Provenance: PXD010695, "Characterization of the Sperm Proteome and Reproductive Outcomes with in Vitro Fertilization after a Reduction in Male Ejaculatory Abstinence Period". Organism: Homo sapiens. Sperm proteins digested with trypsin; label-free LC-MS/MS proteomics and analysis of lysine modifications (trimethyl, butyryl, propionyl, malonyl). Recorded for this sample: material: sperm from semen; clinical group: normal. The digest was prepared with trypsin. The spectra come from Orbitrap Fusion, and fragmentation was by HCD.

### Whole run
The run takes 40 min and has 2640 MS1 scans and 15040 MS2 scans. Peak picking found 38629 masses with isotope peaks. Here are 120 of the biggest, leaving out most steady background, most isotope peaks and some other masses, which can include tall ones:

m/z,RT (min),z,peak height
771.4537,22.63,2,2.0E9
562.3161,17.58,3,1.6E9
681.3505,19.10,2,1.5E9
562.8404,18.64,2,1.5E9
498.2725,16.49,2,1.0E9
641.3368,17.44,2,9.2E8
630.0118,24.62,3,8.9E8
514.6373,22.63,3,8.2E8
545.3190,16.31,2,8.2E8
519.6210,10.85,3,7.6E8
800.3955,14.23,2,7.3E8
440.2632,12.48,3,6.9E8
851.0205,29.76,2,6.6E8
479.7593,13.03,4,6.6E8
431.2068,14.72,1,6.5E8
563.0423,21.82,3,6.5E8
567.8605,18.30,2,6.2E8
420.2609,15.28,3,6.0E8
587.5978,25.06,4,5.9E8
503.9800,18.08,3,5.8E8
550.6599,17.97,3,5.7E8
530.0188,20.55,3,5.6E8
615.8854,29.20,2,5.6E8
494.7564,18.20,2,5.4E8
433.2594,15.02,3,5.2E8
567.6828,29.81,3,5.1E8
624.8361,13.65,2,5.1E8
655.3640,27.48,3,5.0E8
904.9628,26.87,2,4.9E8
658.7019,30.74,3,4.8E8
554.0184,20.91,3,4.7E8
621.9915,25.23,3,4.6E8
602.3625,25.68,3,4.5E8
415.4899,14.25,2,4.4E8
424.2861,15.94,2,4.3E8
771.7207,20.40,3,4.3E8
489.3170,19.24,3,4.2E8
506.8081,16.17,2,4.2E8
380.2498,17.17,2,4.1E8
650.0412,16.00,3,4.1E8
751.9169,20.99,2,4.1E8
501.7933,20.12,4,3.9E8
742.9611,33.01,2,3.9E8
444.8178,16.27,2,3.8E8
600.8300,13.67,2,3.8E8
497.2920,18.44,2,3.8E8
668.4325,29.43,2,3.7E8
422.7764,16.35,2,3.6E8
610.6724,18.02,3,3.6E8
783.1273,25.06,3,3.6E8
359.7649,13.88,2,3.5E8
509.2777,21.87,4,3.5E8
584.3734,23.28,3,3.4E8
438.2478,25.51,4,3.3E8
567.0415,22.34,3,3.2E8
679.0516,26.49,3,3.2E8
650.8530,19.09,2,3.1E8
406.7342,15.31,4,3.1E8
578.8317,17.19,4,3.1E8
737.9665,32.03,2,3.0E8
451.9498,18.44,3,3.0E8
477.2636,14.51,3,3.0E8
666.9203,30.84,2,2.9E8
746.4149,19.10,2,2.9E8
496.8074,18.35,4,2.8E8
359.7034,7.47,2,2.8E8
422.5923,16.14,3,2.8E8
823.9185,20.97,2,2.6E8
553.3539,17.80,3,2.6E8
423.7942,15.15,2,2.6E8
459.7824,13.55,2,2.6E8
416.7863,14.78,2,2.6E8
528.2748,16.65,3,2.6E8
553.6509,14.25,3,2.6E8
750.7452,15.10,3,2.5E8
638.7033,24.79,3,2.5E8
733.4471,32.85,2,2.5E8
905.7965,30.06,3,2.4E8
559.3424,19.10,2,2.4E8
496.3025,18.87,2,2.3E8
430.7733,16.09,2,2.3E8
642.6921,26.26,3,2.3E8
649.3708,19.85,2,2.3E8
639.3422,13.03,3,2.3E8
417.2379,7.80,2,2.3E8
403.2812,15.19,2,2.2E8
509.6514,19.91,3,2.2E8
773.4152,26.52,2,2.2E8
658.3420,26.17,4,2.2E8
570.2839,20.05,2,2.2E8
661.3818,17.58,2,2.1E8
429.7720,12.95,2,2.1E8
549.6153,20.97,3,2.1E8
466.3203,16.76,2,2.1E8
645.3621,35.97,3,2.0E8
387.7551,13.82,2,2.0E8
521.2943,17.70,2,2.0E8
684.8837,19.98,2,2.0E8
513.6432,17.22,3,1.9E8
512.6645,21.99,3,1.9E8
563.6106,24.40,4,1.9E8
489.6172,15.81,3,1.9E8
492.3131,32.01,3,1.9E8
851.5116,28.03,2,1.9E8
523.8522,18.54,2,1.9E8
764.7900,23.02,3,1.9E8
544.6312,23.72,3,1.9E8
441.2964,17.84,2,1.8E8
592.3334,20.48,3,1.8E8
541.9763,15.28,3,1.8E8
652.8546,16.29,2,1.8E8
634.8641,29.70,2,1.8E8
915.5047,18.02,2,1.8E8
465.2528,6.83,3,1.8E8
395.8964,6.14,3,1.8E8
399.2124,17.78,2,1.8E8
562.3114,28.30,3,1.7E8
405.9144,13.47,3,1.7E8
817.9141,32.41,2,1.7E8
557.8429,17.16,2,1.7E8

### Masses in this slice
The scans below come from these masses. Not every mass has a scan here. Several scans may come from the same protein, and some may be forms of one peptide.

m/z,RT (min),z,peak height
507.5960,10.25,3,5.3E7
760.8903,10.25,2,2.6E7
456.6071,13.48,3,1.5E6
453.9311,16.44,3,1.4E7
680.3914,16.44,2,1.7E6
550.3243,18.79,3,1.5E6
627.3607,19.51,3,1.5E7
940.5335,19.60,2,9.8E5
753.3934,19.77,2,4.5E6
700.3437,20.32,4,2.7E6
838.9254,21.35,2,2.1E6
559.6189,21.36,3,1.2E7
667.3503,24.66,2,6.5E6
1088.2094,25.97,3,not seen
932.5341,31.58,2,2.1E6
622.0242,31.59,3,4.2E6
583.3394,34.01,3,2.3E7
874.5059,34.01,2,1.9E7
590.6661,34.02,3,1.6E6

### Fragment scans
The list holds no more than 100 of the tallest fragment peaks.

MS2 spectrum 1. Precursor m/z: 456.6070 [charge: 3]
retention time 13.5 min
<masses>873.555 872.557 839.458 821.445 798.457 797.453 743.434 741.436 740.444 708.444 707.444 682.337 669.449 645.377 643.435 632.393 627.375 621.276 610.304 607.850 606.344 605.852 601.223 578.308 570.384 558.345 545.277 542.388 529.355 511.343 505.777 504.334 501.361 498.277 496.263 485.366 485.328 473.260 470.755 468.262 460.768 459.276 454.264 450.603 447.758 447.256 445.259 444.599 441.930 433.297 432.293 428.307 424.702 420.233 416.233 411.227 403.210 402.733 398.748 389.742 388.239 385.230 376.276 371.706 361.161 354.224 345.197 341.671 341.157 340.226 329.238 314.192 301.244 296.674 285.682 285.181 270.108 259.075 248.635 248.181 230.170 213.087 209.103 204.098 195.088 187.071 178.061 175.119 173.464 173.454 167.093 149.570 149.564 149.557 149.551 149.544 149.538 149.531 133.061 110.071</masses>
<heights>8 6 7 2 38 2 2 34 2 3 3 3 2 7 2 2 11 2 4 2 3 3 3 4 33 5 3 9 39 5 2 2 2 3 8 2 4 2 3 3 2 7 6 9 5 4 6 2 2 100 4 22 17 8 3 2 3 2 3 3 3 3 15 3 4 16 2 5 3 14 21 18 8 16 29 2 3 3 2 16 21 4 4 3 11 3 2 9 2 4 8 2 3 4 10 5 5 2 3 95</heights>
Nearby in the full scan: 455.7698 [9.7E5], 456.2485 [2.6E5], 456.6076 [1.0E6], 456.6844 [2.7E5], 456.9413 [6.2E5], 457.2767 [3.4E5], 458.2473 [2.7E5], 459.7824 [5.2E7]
Call: [TMT6plex]-VVTPDGHGK[TMT6plex]
P(correct): 0.99
Protein: Tripartite motif-containing protein 42 (TRIM42, Q8IWZ5)
Fragment ions: 110.071 is imm(H) | 167.093 is int GH-CO | 195.088 is int GH | 213.087 is int PD | 230.170 is cleaved tag | 270.108 is int PDG | 285.682 is y(3)++ | 301.244 is a(1) | 314.192 is y(4)++ | 329.238 is b(1) | 371.706 is y(5)++ | 376.276 is y(1) | 411.227 is y(6)-H2O++ | 420.233 is y(6)++ | 428.307 is b(2) | 433.297 is y(2) | 450.603 is precursor-H2O+++ | 468.262 is b(7)++ | 470.755 is y(7)++ | 501.361 is a(3) | 511.343 is b(3)-H2O | 529.355 is b(3) | 627.375 is y(4) | 741.436 is b(5) | 798.457 is b(6) | 821.445 is y(6)-H2O | 839.458 is y(6)

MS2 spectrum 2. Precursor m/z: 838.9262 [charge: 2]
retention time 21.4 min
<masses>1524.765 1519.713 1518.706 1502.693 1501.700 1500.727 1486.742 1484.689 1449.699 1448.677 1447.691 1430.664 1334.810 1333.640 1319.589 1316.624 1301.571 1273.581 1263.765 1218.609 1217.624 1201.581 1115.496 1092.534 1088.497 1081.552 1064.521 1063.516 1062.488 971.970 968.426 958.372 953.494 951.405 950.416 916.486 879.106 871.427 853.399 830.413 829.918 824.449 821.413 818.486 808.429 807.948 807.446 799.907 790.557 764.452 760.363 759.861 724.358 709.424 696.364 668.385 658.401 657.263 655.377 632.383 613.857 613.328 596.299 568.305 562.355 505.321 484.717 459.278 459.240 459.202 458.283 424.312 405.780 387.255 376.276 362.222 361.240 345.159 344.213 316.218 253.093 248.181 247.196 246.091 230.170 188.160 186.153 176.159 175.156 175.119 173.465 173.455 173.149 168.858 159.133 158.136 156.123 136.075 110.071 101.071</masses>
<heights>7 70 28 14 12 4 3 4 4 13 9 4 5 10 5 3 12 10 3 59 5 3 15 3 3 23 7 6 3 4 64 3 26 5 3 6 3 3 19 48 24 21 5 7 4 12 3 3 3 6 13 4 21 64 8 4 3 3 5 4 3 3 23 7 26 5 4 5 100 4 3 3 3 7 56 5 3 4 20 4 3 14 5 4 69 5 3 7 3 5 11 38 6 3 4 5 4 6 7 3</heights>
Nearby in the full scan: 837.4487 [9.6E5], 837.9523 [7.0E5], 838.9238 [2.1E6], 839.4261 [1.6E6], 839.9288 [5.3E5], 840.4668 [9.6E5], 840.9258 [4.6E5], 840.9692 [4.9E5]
Call: [TMT6plex]-NDHQEDFWK[TMT6plex]
P(correct): 0.99
Protein: Aminopeptidase B (RNPEP, Q9H4A4)
Fragment ions: 101.071 is imm(Q) | 110.071 is imm(H) | 230.170 is cleaved tag | 253.093 is int DH | 316.218 is a(1) | 344.213 is b(1) | 376.276 is y(1) | 459.240 is b(2) | 484.717 is b(6)++ | 562.355 is y(2) | 568.305 is a(3) | 596.299 is b(3) | 696.364 is a(4) | 709.424 is y(3) | 724.358 is b(4) | 824.449 is y(4) | 829.918 is precursor-H2O++ | 830.413 is precursor-NH3++ | 853.399 is b(5) | 950.416 is b(6)-H2O | 951.405 is b(6)-NH3 | 953.494 is y(5) | 968.426 is b(6) | 1064.521 is y(6)-NH3 | 1081.552 is y(6) | 1115.496 is b(7) | 1201.581 is y(7)-NH3 | 1218.609 is y(7) | 1273.581 is a(8) | 1301.571 is b(8) | 1333.640 is y(8)

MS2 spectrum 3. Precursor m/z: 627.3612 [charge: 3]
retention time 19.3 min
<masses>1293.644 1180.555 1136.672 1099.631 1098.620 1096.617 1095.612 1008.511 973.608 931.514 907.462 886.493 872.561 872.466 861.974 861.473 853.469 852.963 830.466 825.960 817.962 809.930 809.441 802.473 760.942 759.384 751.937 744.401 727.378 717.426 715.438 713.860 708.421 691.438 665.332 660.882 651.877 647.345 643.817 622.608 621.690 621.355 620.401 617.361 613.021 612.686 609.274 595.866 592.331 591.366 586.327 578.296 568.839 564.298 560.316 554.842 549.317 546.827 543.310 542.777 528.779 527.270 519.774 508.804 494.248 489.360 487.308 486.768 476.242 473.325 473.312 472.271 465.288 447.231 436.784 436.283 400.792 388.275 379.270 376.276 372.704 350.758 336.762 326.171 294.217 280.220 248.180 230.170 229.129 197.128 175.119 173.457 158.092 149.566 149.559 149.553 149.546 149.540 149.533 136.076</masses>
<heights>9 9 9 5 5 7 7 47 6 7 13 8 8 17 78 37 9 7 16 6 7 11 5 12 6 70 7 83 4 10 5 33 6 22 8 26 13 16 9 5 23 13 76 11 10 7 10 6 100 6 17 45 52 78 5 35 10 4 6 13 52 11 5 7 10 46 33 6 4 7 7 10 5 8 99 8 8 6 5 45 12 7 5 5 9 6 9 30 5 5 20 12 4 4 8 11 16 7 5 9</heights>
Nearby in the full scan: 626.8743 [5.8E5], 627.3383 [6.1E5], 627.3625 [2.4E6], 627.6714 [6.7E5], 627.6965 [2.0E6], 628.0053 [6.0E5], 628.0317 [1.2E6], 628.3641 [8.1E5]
Call: [TMT6plex]-K[TMT6plex]LGDTYPSISNAR
P(correct): 0.99
Protein: Aminopeptidase B (RNPEP, Q9H4A4)
Fragment ions: 136.076 is imm(Y) | 158.092 is y(1)-NH3 | 175.119 is y(1) | 229.129 is y(2)-NH3 | 230.170 is cleaved tag | 294.217 is b(1)++ | 350.758 is b(2)++ | 372.704 is y(7)++ | 379.270 is b(3)++ | 436.784 is b(4)++ | 447.231 is y(4) | 487.308 is b(5)++ | 560.316 is y(5) | 568.839 is b(6)++ | 617.361 is b(7)++ | 621.355 is precursor-H2O+++ | 621.690 is precursor-H2O+++ isotope | 647.345 is y(6) | 651.877 is b(8)-H2O++ | 660.882 is b(8)++ | 708.421 is b(9)-H2O++ | 717.426 is b(9)++ | 727.378 is y(7)-NH3 | 744.401 is y(7) | 751.937 is b(10)-H2O++ | 760.942 is b(10)++ | 809.441 is b(11)-NH3++ | 817.962 is b(11)++ | 872.561 is b(4) | 907.462 is y(8) | 973.608 is b(5) | 1008.511 is y(9) | 1136.672 is b(6) | 1180.555 is y(11) | 1293.644 is y(12)

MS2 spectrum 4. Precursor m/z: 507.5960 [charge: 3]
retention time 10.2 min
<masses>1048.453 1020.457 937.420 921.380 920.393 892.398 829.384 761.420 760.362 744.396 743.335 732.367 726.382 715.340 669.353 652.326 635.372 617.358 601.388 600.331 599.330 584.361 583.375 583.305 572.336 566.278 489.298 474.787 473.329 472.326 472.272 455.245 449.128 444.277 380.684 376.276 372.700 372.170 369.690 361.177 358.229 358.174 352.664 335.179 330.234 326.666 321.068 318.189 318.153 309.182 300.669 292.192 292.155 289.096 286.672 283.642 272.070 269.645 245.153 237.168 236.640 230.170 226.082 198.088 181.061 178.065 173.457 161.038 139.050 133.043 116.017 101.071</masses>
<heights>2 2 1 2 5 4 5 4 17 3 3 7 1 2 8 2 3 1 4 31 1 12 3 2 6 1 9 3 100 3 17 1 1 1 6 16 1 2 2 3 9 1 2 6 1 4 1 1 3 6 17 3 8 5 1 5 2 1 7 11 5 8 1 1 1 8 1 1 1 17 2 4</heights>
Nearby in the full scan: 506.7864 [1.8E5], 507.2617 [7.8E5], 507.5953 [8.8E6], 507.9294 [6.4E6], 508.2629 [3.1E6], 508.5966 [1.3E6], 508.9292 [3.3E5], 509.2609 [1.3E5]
Call: [TMT6plex]-QNQC[Carbamidomethyl]C[Carbamidomethyl]QPK[TMT6plex]
P(correct): 0.99
Protein: Sperm mitochondrial-associated cysteine-rich protein (SMCP, P49901)
Fragment ions: 101.071 is imm(Q) | 133.043 is imm(C(cam)) | 230.170 is cleaved tag | 237.168 is y(2)++ | 289.096 is int QC[Carbamidomethyl] | 321.068 is int C[Carbamidomethyl]C[Carbamidomethyl] | 330.234 is a(1) | 358.229 is b(1) | 372.700 is y(4)-NH3++ | 376.276 is y(1) | 444.277 is a(2) | 449.128 is int QC[Carbamidomethyl]C[Carbamidomethyl] | 455.245 is b(2)-NH3 | 472.272 is b(2) | 473.329 is y(2) | 572.336 is a(3) | 583.305 is b(3)-NH3 | 583.375 is y(3)-H2O | 584.361 is y(3)-NH3 | 600.331 is b(3) | 601.388 is y(3) | 732.367 is a(4) | 743.335 is b(4)-NH3 | 744.396 is y(4)-NH3 | 760.362 is b(4) | 761.420 is y(4) | 892.398 is a(5) | 920.393 is b(5) | 1020.457 is a(6) | 1048.453 is b(6)

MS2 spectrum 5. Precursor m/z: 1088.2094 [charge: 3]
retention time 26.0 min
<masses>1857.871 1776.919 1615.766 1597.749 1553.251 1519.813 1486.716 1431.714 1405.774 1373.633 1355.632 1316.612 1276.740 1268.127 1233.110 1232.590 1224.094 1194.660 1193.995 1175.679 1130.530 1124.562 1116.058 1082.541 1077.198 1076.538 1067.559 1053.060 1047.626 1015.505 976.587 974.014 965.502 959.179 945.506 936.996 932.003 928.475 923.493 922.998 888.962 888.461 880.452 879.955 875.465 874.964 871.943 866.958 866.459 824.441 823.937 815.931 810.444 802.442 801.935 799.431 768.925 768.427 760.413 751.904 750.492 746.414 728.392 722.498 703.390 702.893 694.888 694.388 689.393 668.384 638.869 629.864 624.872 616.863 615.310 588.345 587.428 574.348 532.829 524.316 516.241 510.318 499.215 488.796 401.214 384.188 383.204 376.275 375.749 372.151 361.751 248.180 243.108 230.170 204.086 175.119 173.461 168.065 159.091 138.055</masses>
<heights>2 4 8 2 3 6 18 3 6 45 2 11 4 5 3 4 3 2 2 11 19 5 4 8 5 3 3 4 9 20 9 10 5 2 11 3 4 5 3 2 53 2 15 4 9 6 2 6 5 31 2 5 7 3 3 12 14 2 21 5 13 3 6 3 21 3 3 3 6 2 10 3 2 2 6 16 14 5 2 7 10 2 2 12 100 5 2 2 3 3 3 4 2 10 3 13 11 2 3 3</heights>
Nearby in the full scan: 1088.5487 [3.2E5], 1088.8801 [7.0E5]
Call: [TMT6plex]-K[TMT6plex]YPEAQTENQEIGWDSEALVDPER
P(correct): 0.99
Protein: Protein CFAP144P1 (CFAP144P1, Q6ZVS7)
Fragment ions: 159.091 is imm(W) | 175.119 is y(1) | 230.170 is cleaved tag | 243.108 is int NQ | 372.151 is int ENQ | 375.749 is b(2)++ | 383.204 is y(3)-H2O | 384.188 is y(3)-NH3 | 401.214 is y(3) | 488.796 is b(4)++ | 499.215 is y(4)-NH3 | 516.241 is y(4) | 524.316 is b(5)++ | 587.428 is b(1) | 588.345 is b(6)++ | 615.310 is y(5) | 629.864 is b(7)-H2O++ | 638.869 is b(7)++ | 694.388 is b(8)-H2O++ | 694.888 is b(8)-H2O++ isotope | 703.390 is b(8)++ | 722.498 is a(2) | 728.392 is y(6) | 750.492 is b(2) | 751.904 is b(9)-NH3++ | 760.413 is b(9)++ | 799.431 is y(7) | 815.931 is b(10)-NH3++ | 824.441 is b(10)++ | 879.955 is b(11)-H2O++ | 880.452 is b(11)-NH3++ | 888.962 is b(11)++ | 928.475 is y(8) | 936.996 is b(12)-NH3++ | 945.506 is b(12)++ | 965.502 is b(13)-NH3++ | 974.014 is b(13)++ | 976.587 is b(4) | 1015.505 is y(9) | 1047.626 is b(5) | 1082.541 is precursor-NH3+++ | 1116.058 is b(15)-NH3++ | 1124.562 is b(15)++ | 1130.530 is y(10) | 1175.679 is b(6) | 1224.094 is b(17)-NH3++ | 1268.127 is b(18)++ | 1276.740 is b(7) | 1316.612 is y(11) | 1355.632 is y(12)-H2O | 1373.633 is y(12) | 1405.774 is b(8) | 1431.714 is b(21)++ | 1486.716 is y(13) | 1519.813 is b(9) | 1597.749 is y(14)-H2O | 1615.766 is y(14) | 1776.919 is b(11) | 1857.871 is y(16)

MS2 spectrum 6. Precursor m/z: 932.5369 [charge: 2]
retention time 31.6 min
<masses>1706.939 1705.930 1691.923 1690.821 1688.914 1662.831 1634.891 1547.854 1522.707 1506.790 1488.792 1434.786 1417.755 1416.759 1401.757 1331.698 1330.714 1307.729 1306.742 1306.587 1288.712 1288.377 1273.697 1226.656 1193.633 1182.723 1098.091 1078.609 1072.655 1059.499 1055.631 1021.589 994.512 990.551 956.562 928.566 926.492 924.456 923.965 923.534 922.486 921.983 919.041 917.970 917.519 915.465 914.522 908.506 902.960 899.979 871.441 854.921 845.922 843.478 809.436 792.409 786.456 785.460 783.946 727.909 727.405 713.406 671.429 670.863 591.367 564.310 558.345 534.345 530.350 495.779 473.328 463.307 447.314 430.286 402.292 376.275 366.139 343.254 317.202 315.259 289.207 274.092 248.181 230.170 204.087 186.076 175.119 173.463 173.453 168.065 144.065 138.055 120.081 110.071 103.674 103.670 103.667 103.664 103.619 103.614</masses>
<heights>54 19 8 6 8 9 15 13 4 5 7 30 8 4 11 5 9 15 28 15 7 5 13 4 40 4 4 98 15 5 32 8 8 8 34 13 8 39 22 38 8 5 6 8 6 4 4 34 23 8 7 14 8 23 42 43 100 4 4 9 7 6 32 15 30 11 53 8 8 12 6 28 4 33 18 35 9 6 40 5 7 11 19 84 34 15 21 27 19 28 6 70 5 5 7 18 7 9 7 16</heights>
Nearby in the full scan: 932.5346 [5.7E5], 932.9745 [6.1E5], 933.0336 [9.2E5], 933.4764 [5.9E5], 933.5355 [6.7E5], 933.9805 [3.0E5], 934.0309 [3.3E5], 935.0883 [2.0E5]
Call: [TMT6plex]-SIQLDGLVW[Dioxidation]GASK[TMT6plex]
P(correct): 0.90
Protein: Isoform 2 of Elongation factor 1-delta (EEF1D, P29692-2) (or a close relative)
Fragment ions: 230.170 is cleaved tag | 289.207 is a(1) | 317.202 is b(1) | 376.275 is y(1) | 402.292 is a(2) | 430.286 is b(2) | 463.307 is y(2) | 530.350 is a(3) | 534.345 is y(3) | 558.345 is b(3) | 591.367 is y(4) | 671.429 is b(4) | 786.456 is b(5) | 792.409 is y(5)-NH3 | 809.436 is y(5) | 843.478 is b(6) | 908.506 is y(6) | 923.534 is precursor-H2O++ | 928.566 is a(7) | 956.562 is b(7) | 1021.589 is y(7) | 1055.631 is b(8) | 1078.609 is y(8) | 1193.633 is y(9) | 1273.697 is b(9) | 1288.712 is y(10)-H2O | 1330.714 is b(10) | 1401.757 is b(11) | 1416.759 is y(11)-H2O | 1417.755 is y(11)-NH3 | 1434.786 is y(11) | 1488.792 is b(12) | 1547.854 is y(12)

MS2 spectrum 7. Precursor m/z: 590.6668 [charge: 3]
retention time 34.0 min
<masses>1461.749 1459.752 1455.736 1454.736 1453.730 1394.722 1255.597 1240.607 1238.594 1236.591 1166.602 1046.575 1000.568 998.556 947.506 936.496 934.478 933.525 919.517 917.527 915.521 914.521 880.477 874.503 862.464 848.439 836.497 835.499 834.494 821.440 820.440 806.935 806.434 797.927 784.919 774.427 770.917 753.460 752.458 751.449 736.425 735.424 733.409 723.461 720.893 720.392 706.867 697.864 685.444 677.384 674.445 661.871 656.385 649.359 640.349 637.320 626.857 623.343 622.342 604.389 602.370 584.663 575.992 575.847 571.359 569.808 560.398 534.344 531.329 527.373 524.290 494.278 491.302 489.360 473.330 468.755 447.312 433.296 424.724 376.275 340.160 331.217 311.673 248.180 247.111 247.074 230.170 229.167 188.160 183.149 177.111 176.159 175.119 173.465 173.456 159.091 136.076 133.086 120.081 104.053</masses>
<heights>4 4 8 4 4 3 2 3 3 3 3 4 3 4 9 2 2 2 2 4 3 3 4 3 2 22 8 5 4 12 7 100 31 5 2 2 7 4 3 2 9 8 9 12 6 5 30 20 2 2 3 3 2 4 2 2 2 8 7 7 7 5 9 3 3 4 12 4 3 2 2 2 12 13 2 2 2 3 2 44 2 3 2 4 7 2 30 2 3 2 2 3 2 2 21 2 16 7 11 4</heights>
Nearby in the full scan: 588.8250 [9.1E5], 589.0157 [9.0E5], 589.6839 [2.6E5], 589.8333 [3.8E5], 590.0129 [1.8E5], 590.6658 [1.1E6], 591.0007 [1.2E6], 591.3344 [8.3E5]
Call: unidentified

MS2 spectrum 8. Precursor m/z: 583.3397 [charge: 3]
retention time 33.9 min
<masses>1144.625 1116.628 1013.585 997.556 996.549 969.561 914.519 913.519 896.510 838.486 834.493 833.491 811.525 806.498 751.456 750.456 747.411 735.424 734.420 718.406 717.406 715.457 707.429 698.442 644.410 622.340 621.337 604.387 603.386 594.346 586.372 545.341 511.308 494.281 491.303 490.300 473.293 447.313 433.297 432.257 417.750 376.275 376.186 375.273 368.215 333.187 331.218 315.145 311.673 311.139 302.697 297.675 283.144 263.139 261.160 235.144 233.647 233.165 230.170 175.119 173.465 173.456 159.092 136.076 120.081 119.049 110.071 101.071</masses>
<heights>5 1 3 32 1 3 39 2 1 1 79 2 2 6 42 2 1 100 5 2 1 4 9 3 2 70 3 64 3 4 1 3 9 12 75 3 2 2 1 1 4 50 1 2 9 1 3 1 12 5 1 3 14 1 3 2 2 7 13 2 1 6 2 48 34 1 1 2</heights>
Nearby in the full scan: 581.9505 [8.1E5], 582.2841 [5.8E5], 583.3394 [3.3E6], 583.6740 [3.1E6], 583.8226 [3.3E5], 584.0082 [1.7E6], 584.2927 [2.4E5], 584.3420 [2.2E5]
Call: [TMT6plex]-TYQLVYFLDK[TMT6plex]
P(correct): 0.99
Protein: Aminopeptidase B (RNPEP, Q9H4A4)
Fragment ions: 101.071 is imm(Q) | 120.081 is imm(F) | 136.076 is imm(Y) | 230.170 is cleaved tag | 233.165 is int FL-CO | 235.144 is int VY-CO | 261.160 is int FL | 263.139 is int VY | 283.144 is int YF-CO | 302.697 is y(3)++ | 311.139 is int YF | 331.218 is b(1) | 376.186 is int FLD | 376.275 is y(1) | 473.293 is y(2)-H2O | 491.303 is y(2) | 494.281 is b(2) | 586.372 is y(3)-H2O | 594.346 is a(3) | 604.387 is y(3) | 622.340 is b(3) | 707.429 is a(4) | 717.406 is b(4)-H2O | 735.424 is b(4) | 751.456 is y(4) | 806.498 is a(5) | 834.493 is b(5) | 896.510 is y(5)-H2O | 914.519 is y(5) | 969.561 is a(6) | 997.556 is b(6) | 1013.585 is y(6) | 1116.628 is a(7) | 1144.625 is b(7)

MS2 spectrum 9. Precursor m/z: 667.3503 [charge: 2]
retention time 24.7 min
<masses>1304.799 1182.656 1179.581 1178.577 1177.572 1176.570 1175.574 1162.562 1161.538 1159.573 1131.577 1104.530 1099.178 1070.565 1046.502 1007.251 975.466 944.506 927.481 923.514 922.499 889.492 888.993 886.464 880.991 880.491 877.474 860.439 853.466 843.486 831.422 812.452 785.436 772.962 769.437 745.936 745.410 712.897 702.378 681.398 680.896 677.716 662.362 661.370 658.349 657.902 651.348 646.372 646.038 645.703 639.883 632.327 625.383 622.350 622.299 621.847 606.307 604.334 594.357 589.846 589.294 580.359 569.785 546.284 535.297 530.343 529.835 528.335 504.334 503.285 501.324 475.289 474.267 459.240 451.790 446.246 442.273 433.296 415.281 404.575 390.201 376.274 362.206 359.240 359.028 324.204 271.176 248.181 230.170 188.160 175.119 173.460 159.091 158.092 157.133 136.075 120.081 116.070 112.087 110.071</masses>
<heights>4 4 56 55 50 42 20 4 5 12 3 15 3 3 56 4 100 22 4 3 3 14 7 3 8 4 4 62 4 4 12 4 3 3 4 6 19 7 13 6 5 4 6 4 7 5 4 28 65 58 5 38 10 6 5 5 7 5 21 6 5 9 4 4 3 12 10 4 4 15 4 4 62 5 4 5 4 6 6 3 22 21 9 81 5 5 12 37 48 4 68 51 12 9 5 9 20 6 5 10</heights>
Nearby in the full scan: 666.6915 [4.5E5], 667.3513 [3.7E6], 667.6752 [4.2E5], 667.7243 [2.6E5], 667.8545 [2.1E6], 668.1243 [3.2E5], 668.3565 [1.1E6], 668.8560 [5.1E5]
Call: [TMT6plex]-C[Carbamidomethyl]LELDDAIR
P(correct): 0.99
Protein: Ciliary microtubule inner protein 1 (CIMIP1, Q9H1P6)
Fragment ions: 112.087 is imm(R-NH3) | 158.092 is y(1)-NH3 | 175.119 is y(1) | 230.170 is cleaved tag | 271.176 is y(2)-NH3 | 359.240 is y(3) | 362.206 is a(1) | 390.201 is b(1) | 474.267 is y(4) | 475.289 is a(2) | 503.285 is b(2) | 589.294 is y(5) | 604.334 is a(3) | 632.327 is b(3) | 658.349 is precursor-H2O++ | 702.378 is y(6) | 745.410 is b(4) | 831.422 is y(7) | 860.439 is b(5) | 927.481 is y(8)-NH3 | 944.506 is y(8) | 975.466 is b(6) | 1046.502 is b(7)

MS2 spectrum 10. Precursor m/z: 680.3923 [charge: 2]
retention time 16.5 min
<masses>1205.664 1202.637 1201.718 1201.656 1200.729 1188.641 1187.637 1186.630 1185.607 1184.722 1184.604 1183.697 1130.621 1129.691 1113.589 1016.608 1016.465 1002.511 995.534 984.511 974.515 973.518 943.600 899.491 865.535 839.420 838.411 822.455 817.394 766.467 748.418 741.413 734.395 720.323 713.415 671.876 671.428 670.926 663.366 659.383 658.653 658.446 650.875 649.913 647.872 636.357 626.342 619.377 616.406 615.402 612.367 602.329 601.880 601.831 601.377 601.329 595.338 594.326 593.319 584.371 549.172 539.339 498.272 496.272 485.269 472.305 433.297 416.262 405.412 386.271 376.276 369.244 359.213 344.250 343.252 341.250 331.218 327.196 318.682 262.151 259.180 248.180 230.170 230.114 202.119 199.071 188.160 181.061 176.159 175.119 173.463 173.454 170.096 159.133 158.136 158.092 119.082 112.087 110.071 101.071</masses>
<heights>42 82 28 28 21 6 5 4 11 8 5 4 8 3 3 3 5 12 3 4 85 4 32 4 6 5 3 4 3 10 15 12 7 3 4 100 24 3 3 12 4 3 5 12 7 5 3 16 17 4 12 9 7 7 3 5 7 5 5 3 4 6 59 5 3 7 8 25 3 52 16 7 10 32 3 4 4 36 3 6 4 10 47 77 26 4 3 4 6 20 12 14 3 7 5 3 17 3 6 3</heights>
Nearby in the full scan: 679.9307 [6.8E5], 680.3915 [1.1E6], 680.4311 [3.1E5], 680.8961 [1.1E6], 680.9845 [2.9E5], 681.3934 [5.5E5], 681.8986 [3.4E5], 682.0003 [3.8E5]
Call: [TMT6plex]-RPEEWGK[TMT6plex]
P(correct): 0.95
Protein: Vacuolar protein-sorting-associated protein 25 (VPS25, Q9BRG1)
Fragment ions: 112.087 is imm(R-NH3) | 230.170 is cleaved tag | 376.276 is y(1) | 386.271 is b(1) | 433.297 is y(2) | 584.371 is a(3) | 595.338 is b(3)-NH3 | 612.367 is b(3) | 619.377 is y(3) | 671.876 is precursor-NH3++ | 713.415 is a(4) | 741.413 is b(4) | 748.418 is y(4) | 974.515 is y(6) | 984.511 is b(6)

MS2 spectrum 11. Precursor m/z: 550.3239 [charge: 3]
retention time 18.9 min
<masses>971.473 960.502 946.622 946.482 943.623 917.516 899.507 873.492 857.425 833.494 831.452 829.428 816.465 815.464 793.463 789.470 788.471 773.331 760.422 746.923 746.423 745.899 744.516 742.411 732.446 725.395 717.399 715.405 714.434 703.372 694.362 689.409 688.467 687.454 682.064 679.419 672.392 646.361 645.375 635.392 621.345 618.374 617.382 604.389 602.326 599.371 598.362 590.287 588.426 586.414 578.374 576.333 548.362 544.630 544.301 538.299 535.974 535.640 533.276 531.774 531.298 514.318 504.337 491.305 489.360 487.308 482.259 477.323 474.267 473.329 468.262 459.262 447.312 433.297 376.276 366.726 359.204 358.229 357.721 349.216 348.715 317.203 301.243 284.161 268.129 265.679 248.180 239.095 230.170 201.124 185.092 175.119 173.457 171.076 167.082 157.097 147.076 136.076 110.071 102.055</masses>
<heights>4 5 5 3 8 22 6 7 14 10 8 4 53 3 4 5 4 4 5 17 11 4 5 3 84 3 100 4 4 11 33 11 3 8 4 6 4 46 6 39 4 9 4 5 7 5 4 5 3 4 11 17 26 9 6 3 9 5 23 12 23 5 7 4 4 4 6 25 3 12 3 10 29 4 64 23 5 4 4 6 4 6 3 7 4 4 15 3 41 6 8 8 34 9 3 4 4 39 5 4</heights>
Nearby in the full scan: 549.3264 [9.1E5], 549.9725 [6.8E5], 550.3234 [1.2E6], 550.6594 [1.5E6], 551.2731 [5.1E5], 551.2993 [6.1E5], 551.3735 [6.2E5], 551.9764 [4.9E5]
Call: [TMT6plex]-SSELAVTPSTAK[TMT6plex]
P(correct): 0.99
Protein: Serine/arginine repetitive matrix protein 5 (SRRM5, B3KS81)
Fragment ions: 102.055 is imm(E) | 157.097 is int PS-CO | 167.082 is int PS-H2O | 185.092 is int PS | 201.124 is int VT | 230.170 is cleaved tag | 265.679 is y(3)-H2O++ | 317.203 is b(1) | 357.721 is y(5)-H2O++ | 366.726 is y(5)++ | 376.276 is y(1) | 447.312 is y(2) | 533.276 is b(3) | 548.362 is y(3) | 617.382 is y(4)-H2O | 635.392 is y(4) | 646.361 is b(4) | 714.434 is y(5)-H2O | 717.399 is b(5) | 732.446 is y(5) | 788.471 is a(6) | 816.465 is b(6) | 833.494 is y(6) | 899.507 is b(7)-H2O | 917.516 is b(7)

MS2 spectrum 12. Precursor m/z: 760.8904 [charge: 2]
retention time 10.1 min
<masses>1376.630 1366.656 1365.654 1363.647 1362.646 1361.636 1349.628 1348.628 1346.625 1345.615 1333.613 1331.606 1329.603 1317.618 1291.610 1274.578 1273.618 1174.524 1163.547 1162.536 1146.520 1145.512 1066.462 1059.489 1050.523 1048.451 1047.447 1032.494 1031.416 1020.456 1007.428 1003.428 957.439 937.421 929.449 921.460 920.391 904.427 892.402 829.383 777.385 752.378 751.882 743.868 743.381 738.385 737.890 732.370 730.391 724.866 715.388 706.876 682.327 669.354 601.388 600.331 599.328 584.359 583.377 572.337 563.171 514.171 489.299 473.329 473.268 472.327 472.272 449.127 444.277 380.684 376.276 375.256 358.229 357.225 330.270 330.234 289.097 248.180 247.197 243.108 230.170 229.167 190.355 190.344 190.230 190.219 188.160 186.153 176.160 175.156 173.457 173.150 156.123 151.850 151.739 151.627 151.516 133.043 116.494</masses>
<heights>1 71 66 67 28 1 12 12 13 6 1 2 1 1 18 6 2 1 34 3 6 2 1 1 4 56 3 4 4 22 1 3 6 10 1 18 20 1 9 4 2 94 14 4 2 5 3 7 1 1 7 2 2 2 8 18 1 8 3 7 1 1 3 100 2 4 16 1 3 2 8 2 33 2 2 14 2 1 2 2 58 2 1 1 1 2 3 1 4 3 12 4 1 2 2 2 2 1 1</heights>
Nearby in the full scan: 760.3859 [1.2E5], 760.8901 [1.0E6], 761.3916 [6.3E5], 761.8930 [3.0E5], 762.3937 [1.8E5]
Same neutral mass as scan 4, at another charge and at about the same time. The peaks in common include scan 4's b(1), b(2), b(3), b(5), b(6), y(1), y(2) and y(3).
Call: [TMT6plex]-QNQC[Carbamidomethyl]C[Carbamidomethyl]QPK[TMT6plex]
P(correct): 0.99
Protein: Sperm mitochondrial-associated cysteine-rich protein (SMCP, P49901)
Fragment ions: 133.043 is imm(C(cam)) | 230.170 is cleaved tag | 243.108 is int NQ | 289.097 is int QC[Carbamidomethyl] | 330.234 is a(1) | 358.229 is b(1) | 376.276 is y(1) | 444.277 is a(2) | 449.127 is int QC[Carbamidomethyl]C[Carbamidomethyl] | 472.272 is b(2) | 473.329 is y(2) | 563.171 is int NQC[Carbamidomethyl]C[Carbamidomethyl] | 572.337 is a(3) | 583.377 is y(3)-H2O | 584.359 is y(3)-NH3 | 600.331 is b(3) | 601.388 is y(3) | 751.882 is precursor-H2O++ | 752.378 is precursor-NH3++ | 892.402 is a(5) | 904.427 is y(5)-NH3 | 920.391 is b(5) | 1020.456 is a(6) | 1031.416 is b(6)-NH3 | 1048.451 is b(6) | 1145.512 is b(7) | 1146.520 is y(7)-NH3 | 1163.547 is y(7)

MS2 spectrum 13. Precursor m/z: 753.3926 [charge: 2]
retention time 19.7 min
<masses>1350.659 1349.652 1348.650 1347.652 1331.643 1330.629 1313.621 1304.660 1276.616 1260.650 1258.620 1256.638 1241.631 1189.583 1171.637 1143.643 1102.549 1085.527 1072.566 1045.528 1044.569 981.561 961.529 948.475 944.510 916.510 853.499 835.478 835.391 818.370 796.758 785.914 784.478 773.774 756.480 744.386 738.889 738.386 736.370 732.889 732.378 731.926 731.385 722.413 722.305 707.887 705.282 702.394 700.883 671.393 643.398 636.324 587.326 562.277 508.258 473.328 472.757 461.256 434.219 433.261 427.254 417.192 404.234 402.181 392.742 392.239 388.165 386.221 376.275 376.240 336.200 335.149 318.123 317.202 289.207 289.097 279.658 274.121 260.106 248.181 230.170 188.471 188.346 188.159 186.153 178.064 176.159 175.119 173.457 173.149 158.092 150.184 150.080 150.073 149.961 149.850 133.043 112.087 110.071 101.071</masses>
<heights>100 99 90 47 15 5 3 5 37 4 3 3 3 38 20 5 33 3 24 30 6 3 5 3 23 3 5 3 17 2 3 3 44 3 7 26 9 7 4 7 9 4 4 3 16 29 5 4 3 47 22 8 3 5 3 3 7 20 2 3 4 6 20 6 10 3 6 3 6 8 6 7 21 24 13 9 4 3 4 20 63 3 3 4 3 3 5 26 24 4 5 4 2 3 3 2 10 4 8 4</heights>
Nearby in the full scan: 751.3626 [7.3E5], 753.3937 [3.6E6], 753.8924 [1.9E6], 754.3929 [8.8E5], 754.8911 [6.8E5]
Call: [TMT6plex]-SSGPILC[Carbamidomethyl]QVC[Carbamidomethyl]R
P(correct): 0.99
Protein: Tripartite motif-containing protein 42 (TRIM42, Q8IWZ5)
Fragment ions: 101.071 is imm(Q) | 112.087 is imm(R-NH3) | 133.043 is imm(C(cam)) | 158.092 is y(1)-NH3 | 175.119 is y(1) | 230.170 is cleaved tag | 289.207 is a(1) | 317.202 is b(1) | 318.123 is y(2)-NH3 | 335.149 is y(2) | 376.240 is a(2) | 386.221 is b(2)-H2O | 388.165 is int C[Carbamidomethyl]QV | 402.181 is int LC[Carbamidomethyl]Q | 404.234 is b(2) | 417.192 is y(3)-NH3 | 433.261 is a(3) | 434.219 is y(3) | 461.256 is b(3) | 562.277 is y(4) | 643.398 is a(5) | 671.393 is b(5) | 705.282 is y(5)-NH3 | 722.305 is y(5) | 744.386 is precursor-H2O++ | 756.480 is a(6) | 784.478 is b(6) | 818.370 is y(6)-NH3 | 835.391 is y(6) | 916.510 is a(7) | 944.510 is b(7) | 948.475 is y(7) | 1044.569 is a(8) | 1045.528 is y(8) | 1072.566 is b(8) | 1085.527 is y(9)-NH3 | 1102.549 is y(9) | 1143.643 is a(9) | 1171.637 is b(9) | 1189.583 is y(10)

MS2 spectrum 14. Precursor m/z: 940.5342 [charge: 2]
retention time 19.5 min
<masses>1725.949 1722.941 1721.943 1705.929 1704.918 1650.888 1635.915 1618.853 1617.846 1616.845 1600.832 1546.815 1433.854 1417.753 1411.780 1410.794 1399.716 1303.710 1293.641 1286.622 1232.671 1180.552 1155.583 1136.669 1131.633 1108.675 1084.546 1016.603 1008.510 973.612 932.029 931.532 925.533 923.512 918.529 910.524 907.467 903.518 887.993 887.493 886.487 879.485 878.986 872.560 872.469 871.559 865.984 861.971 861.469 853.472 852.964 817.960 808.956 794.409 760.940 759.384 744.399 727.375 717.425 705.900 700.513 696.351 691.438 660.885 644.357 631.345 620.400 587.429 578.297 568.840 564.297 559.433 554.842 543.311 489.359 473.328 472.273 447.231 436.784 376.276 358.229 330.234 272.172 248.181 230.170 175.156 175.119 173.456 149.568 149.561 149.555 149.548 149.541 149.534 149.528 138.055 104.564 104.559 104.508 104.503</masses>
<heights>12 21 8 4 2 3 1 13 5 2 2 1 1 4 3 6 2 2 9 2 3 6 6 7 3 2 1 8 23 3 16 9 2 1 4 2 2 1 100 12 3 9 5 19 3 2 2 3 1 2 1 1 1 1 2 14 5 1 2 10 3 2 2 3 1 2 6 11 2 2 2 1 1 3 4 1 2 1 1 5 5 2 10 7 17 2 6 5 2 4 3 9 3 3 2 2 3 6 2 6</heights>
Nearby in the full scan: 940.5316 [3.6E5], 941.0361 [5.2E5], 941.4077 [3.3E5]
Same neutral mass as scan 3, at another charge and at about the same time. The peaks in common include scan 3's b(11)++, y(1), y(4), y(7), y(8), y(9), y(11) and y(12).
Call: [TMT6plex]-K[TMT6plex]LGDTYPSISNAR
P(correct): 0.99
Protein: Aminopeptidase B (RNPEP, Q9H4A4)
Fragment ions: 175.119 is y(1) | 230.170 is cleaved tag | 447.231 is y(4) | 559.433 is a(1) | 568.840 is b(6)++ | 587.429 is b(1) | 660.885 is b(8)++ | 700.513 is b(2) | 717.425 is b(9)++ | 727.375 is y(7)-NH3 | 744.399 is y(7) | 760.940 is b(10)++ | 808.956 is b(11)-H2O++ | 817.960 is b(11)++ | 853.472 is b(12)++ | 872.560 is b(4) | 907.467 is y(8) | 931.532 is precursor-H2O++ | 932.029 is precursor-NH3++ | 973.612 is b(5) | 1008.510 is y(9) | 1108.675 is a(6) | 1136.669 is b(6) | 1180.552 is y(11) | 1293.641 is y(12) | 1433.854 is b(9)

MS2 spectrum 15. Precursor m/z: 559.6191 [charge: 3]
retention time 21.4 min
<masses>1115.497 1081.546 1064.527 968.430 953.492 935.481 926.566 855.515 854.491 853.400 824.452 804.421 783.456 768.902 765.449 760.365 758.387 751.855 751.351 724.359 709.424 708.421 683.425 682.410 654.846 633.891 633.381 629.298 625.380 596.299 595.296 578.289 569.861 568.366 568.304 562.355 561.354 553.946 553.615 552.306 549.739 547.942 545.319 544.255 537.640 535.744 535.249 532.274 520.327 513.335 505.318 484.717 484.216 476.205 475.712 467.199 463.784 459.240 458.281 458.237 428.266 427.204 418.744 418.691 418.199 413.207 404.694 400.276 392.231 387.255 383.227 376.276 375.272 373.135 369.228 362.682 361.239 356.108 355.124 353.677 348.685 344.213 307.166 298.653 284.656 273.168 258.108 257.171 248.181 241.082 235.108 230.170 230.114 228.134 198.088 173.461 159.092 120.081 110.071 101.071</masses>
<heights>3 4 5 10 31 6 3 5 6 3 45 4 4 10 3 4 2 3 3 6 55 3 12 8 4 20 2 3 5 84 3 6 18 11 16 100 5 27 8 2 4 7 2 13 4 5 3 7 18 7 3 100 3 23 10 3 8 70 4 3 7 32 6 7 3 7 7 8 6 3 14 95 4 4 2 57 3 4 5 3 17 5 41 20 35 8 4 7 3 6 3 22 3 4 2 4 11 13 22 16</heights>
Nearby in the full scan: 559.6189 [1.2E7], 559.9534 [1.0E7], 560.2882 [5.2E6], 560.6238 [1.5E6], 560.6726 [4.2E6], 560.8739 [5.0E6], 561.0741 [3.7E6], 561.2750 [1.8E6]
Same neutral mass as scan 2, in a different charge state and at about the same time. Shared peaks include scan 2's b(6)++, b(7), y(1), y(2), y(3), y(4), y(5) and y(6).
Call: [TMT6plex]-NDHQEDFWK[TMT6plex]
P(correct): 0.99
Protein: Aminopeptidase B (RNPEP, Q9H4A4)
Fragment ions: 101.071 is imm(Q) | 110.071 is imm(H) | 120.081 is imm(F) | 159.092 is imm(W) | 230.114 is int QE-CO | 230.170 is cleaved tag | 258.108 is int QE | 273.168 is y(2)-NH3++ | 298.653 is b(3)++ | 344.213 is b(1) | 353.677 is b(4)-H2O++ | 355.124 is int QED-H2O | 362.682 is b(4)++ | 373.135 is int QED | 376.276 is y(1) | 418.199 is b(5)-H2O++ | 418.691 is b(5)-NH3++ | 427.204 is b(5)++ | 459.240 is b(2) | 475.712 is b(6)-H2O++ | 476.205 is b(6)-NH3++ | 484.717 is b(6)++ | 532.274 is y(6)-H2O++ | 549.739 is b(7)-NH3++ | 553.615 is precursor-H2O+++ | 553.946 is precursor-NH3+++ | 562.355 is y(2) | 568.304 is a(3) | 578.289 is b(3)-H2O | 596.299 is b(3) | 709.424 is y(3) | 724.359 is b(4) | 824.452 is y(4) | 853.400 is b(5) | 935.481 is y(5)-H2O | 953.492 is y(5) | 968.430 is b(6) | 1064.527 is y(6)-NH3 | 1081.546 is y(6) | 1115.497 is b(7)

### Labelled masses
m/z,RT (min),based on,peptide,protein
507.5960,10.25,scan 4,[TMT6plex]-QNQC[Carbamidomethyl]C[Carbamidomethyl]QPK[TMT6plex],SMCP
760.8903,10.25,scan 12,[TMT6plex]-QNQC[Carbamidomethyl]C[Carbamidomethyl]QPK[TMT6plex],SMCP
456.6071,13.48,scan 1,[TMT6plex]-VVTPDGHGK[TMT6plex],TRIM42
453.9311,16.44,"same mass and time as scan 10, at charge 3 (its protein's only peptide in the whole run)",[TMT6plex]-RPEEWGK[TMT6plex],VPS25 (rests on one peptide)
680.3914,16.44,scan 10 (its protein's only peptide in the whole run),[TMT6plex]-RPEEWGK[TMT6plex],VPS25 (rests on one peptide)
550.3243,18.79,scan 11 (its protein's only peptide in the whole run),[TMT6plex]-SSELAVTPSTAK[TMT6plex],SRRM5 (rests on one peptide)
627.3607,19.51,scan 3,[TMT6plex]-K[TMT6plex]LGDTYPSISNAR,RNPEP
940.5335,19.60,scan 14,[TMT6plex]-K[TMT6plex]LGDTYPSISNAR,RNPEP
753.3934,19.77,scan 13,[TMT6plex]-SSGPILC[Carbamidomethyl]QVC[Carbamidomethyl]R,TRIM42
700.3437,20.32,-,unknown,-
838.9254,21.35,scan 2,[TMT6plex]-NDHQEDFWK[TMT6plex],RNPEP
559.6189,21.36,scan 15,[TMT6plex]-NDHQEDFWK[TMT6plex],RNPEP
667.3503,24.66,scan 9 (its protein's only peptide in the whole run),[TMT6plex]-C[Carbamidomethyl]LELDDAIR,CIMIP1 (rests on one peptide)
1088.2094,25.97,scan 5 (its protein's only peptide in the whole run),[TMT6plex]-K[TMT6plex]YPEAQTENQEIGWDSEALVDPER,CFAP144P1 (rests on one peptide)
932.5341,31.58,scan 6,[TMT6plex]-SIQLDGLVW[Dioxidation]GASK[TMT6plex],EEF1D (or a close relative)
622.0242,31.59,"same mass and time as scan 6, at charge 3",[TMT6plex]-SIQLDGLVW[Dioxidation]GASK[TMT6plex],EEF1D (or a close relative)
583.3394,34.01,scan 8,[TMT6plex]-TYQLVYFLDK[TMT6plex],RNPEP
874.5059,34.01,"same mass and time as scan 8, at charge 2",[TMT6plex]-TYQLVYFLDK[TMT6plex],RNPEP
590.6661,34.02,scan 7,unknown,-

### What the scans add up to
- Scans 1 and 13: 2 peptides of Tripartite motif-containing protein 42 (TRIM42, Q8IWZ5). These scans cover residues 232-242 and 696-704 of its 723 residues.
- Scans 2, 3, 8, 14 and 15: 3 peptides of Aminopeptidase B (RNPEP, Q9H4A4). These scans cover residues 532-541, 555-567 and 582-590 of its 650 residues.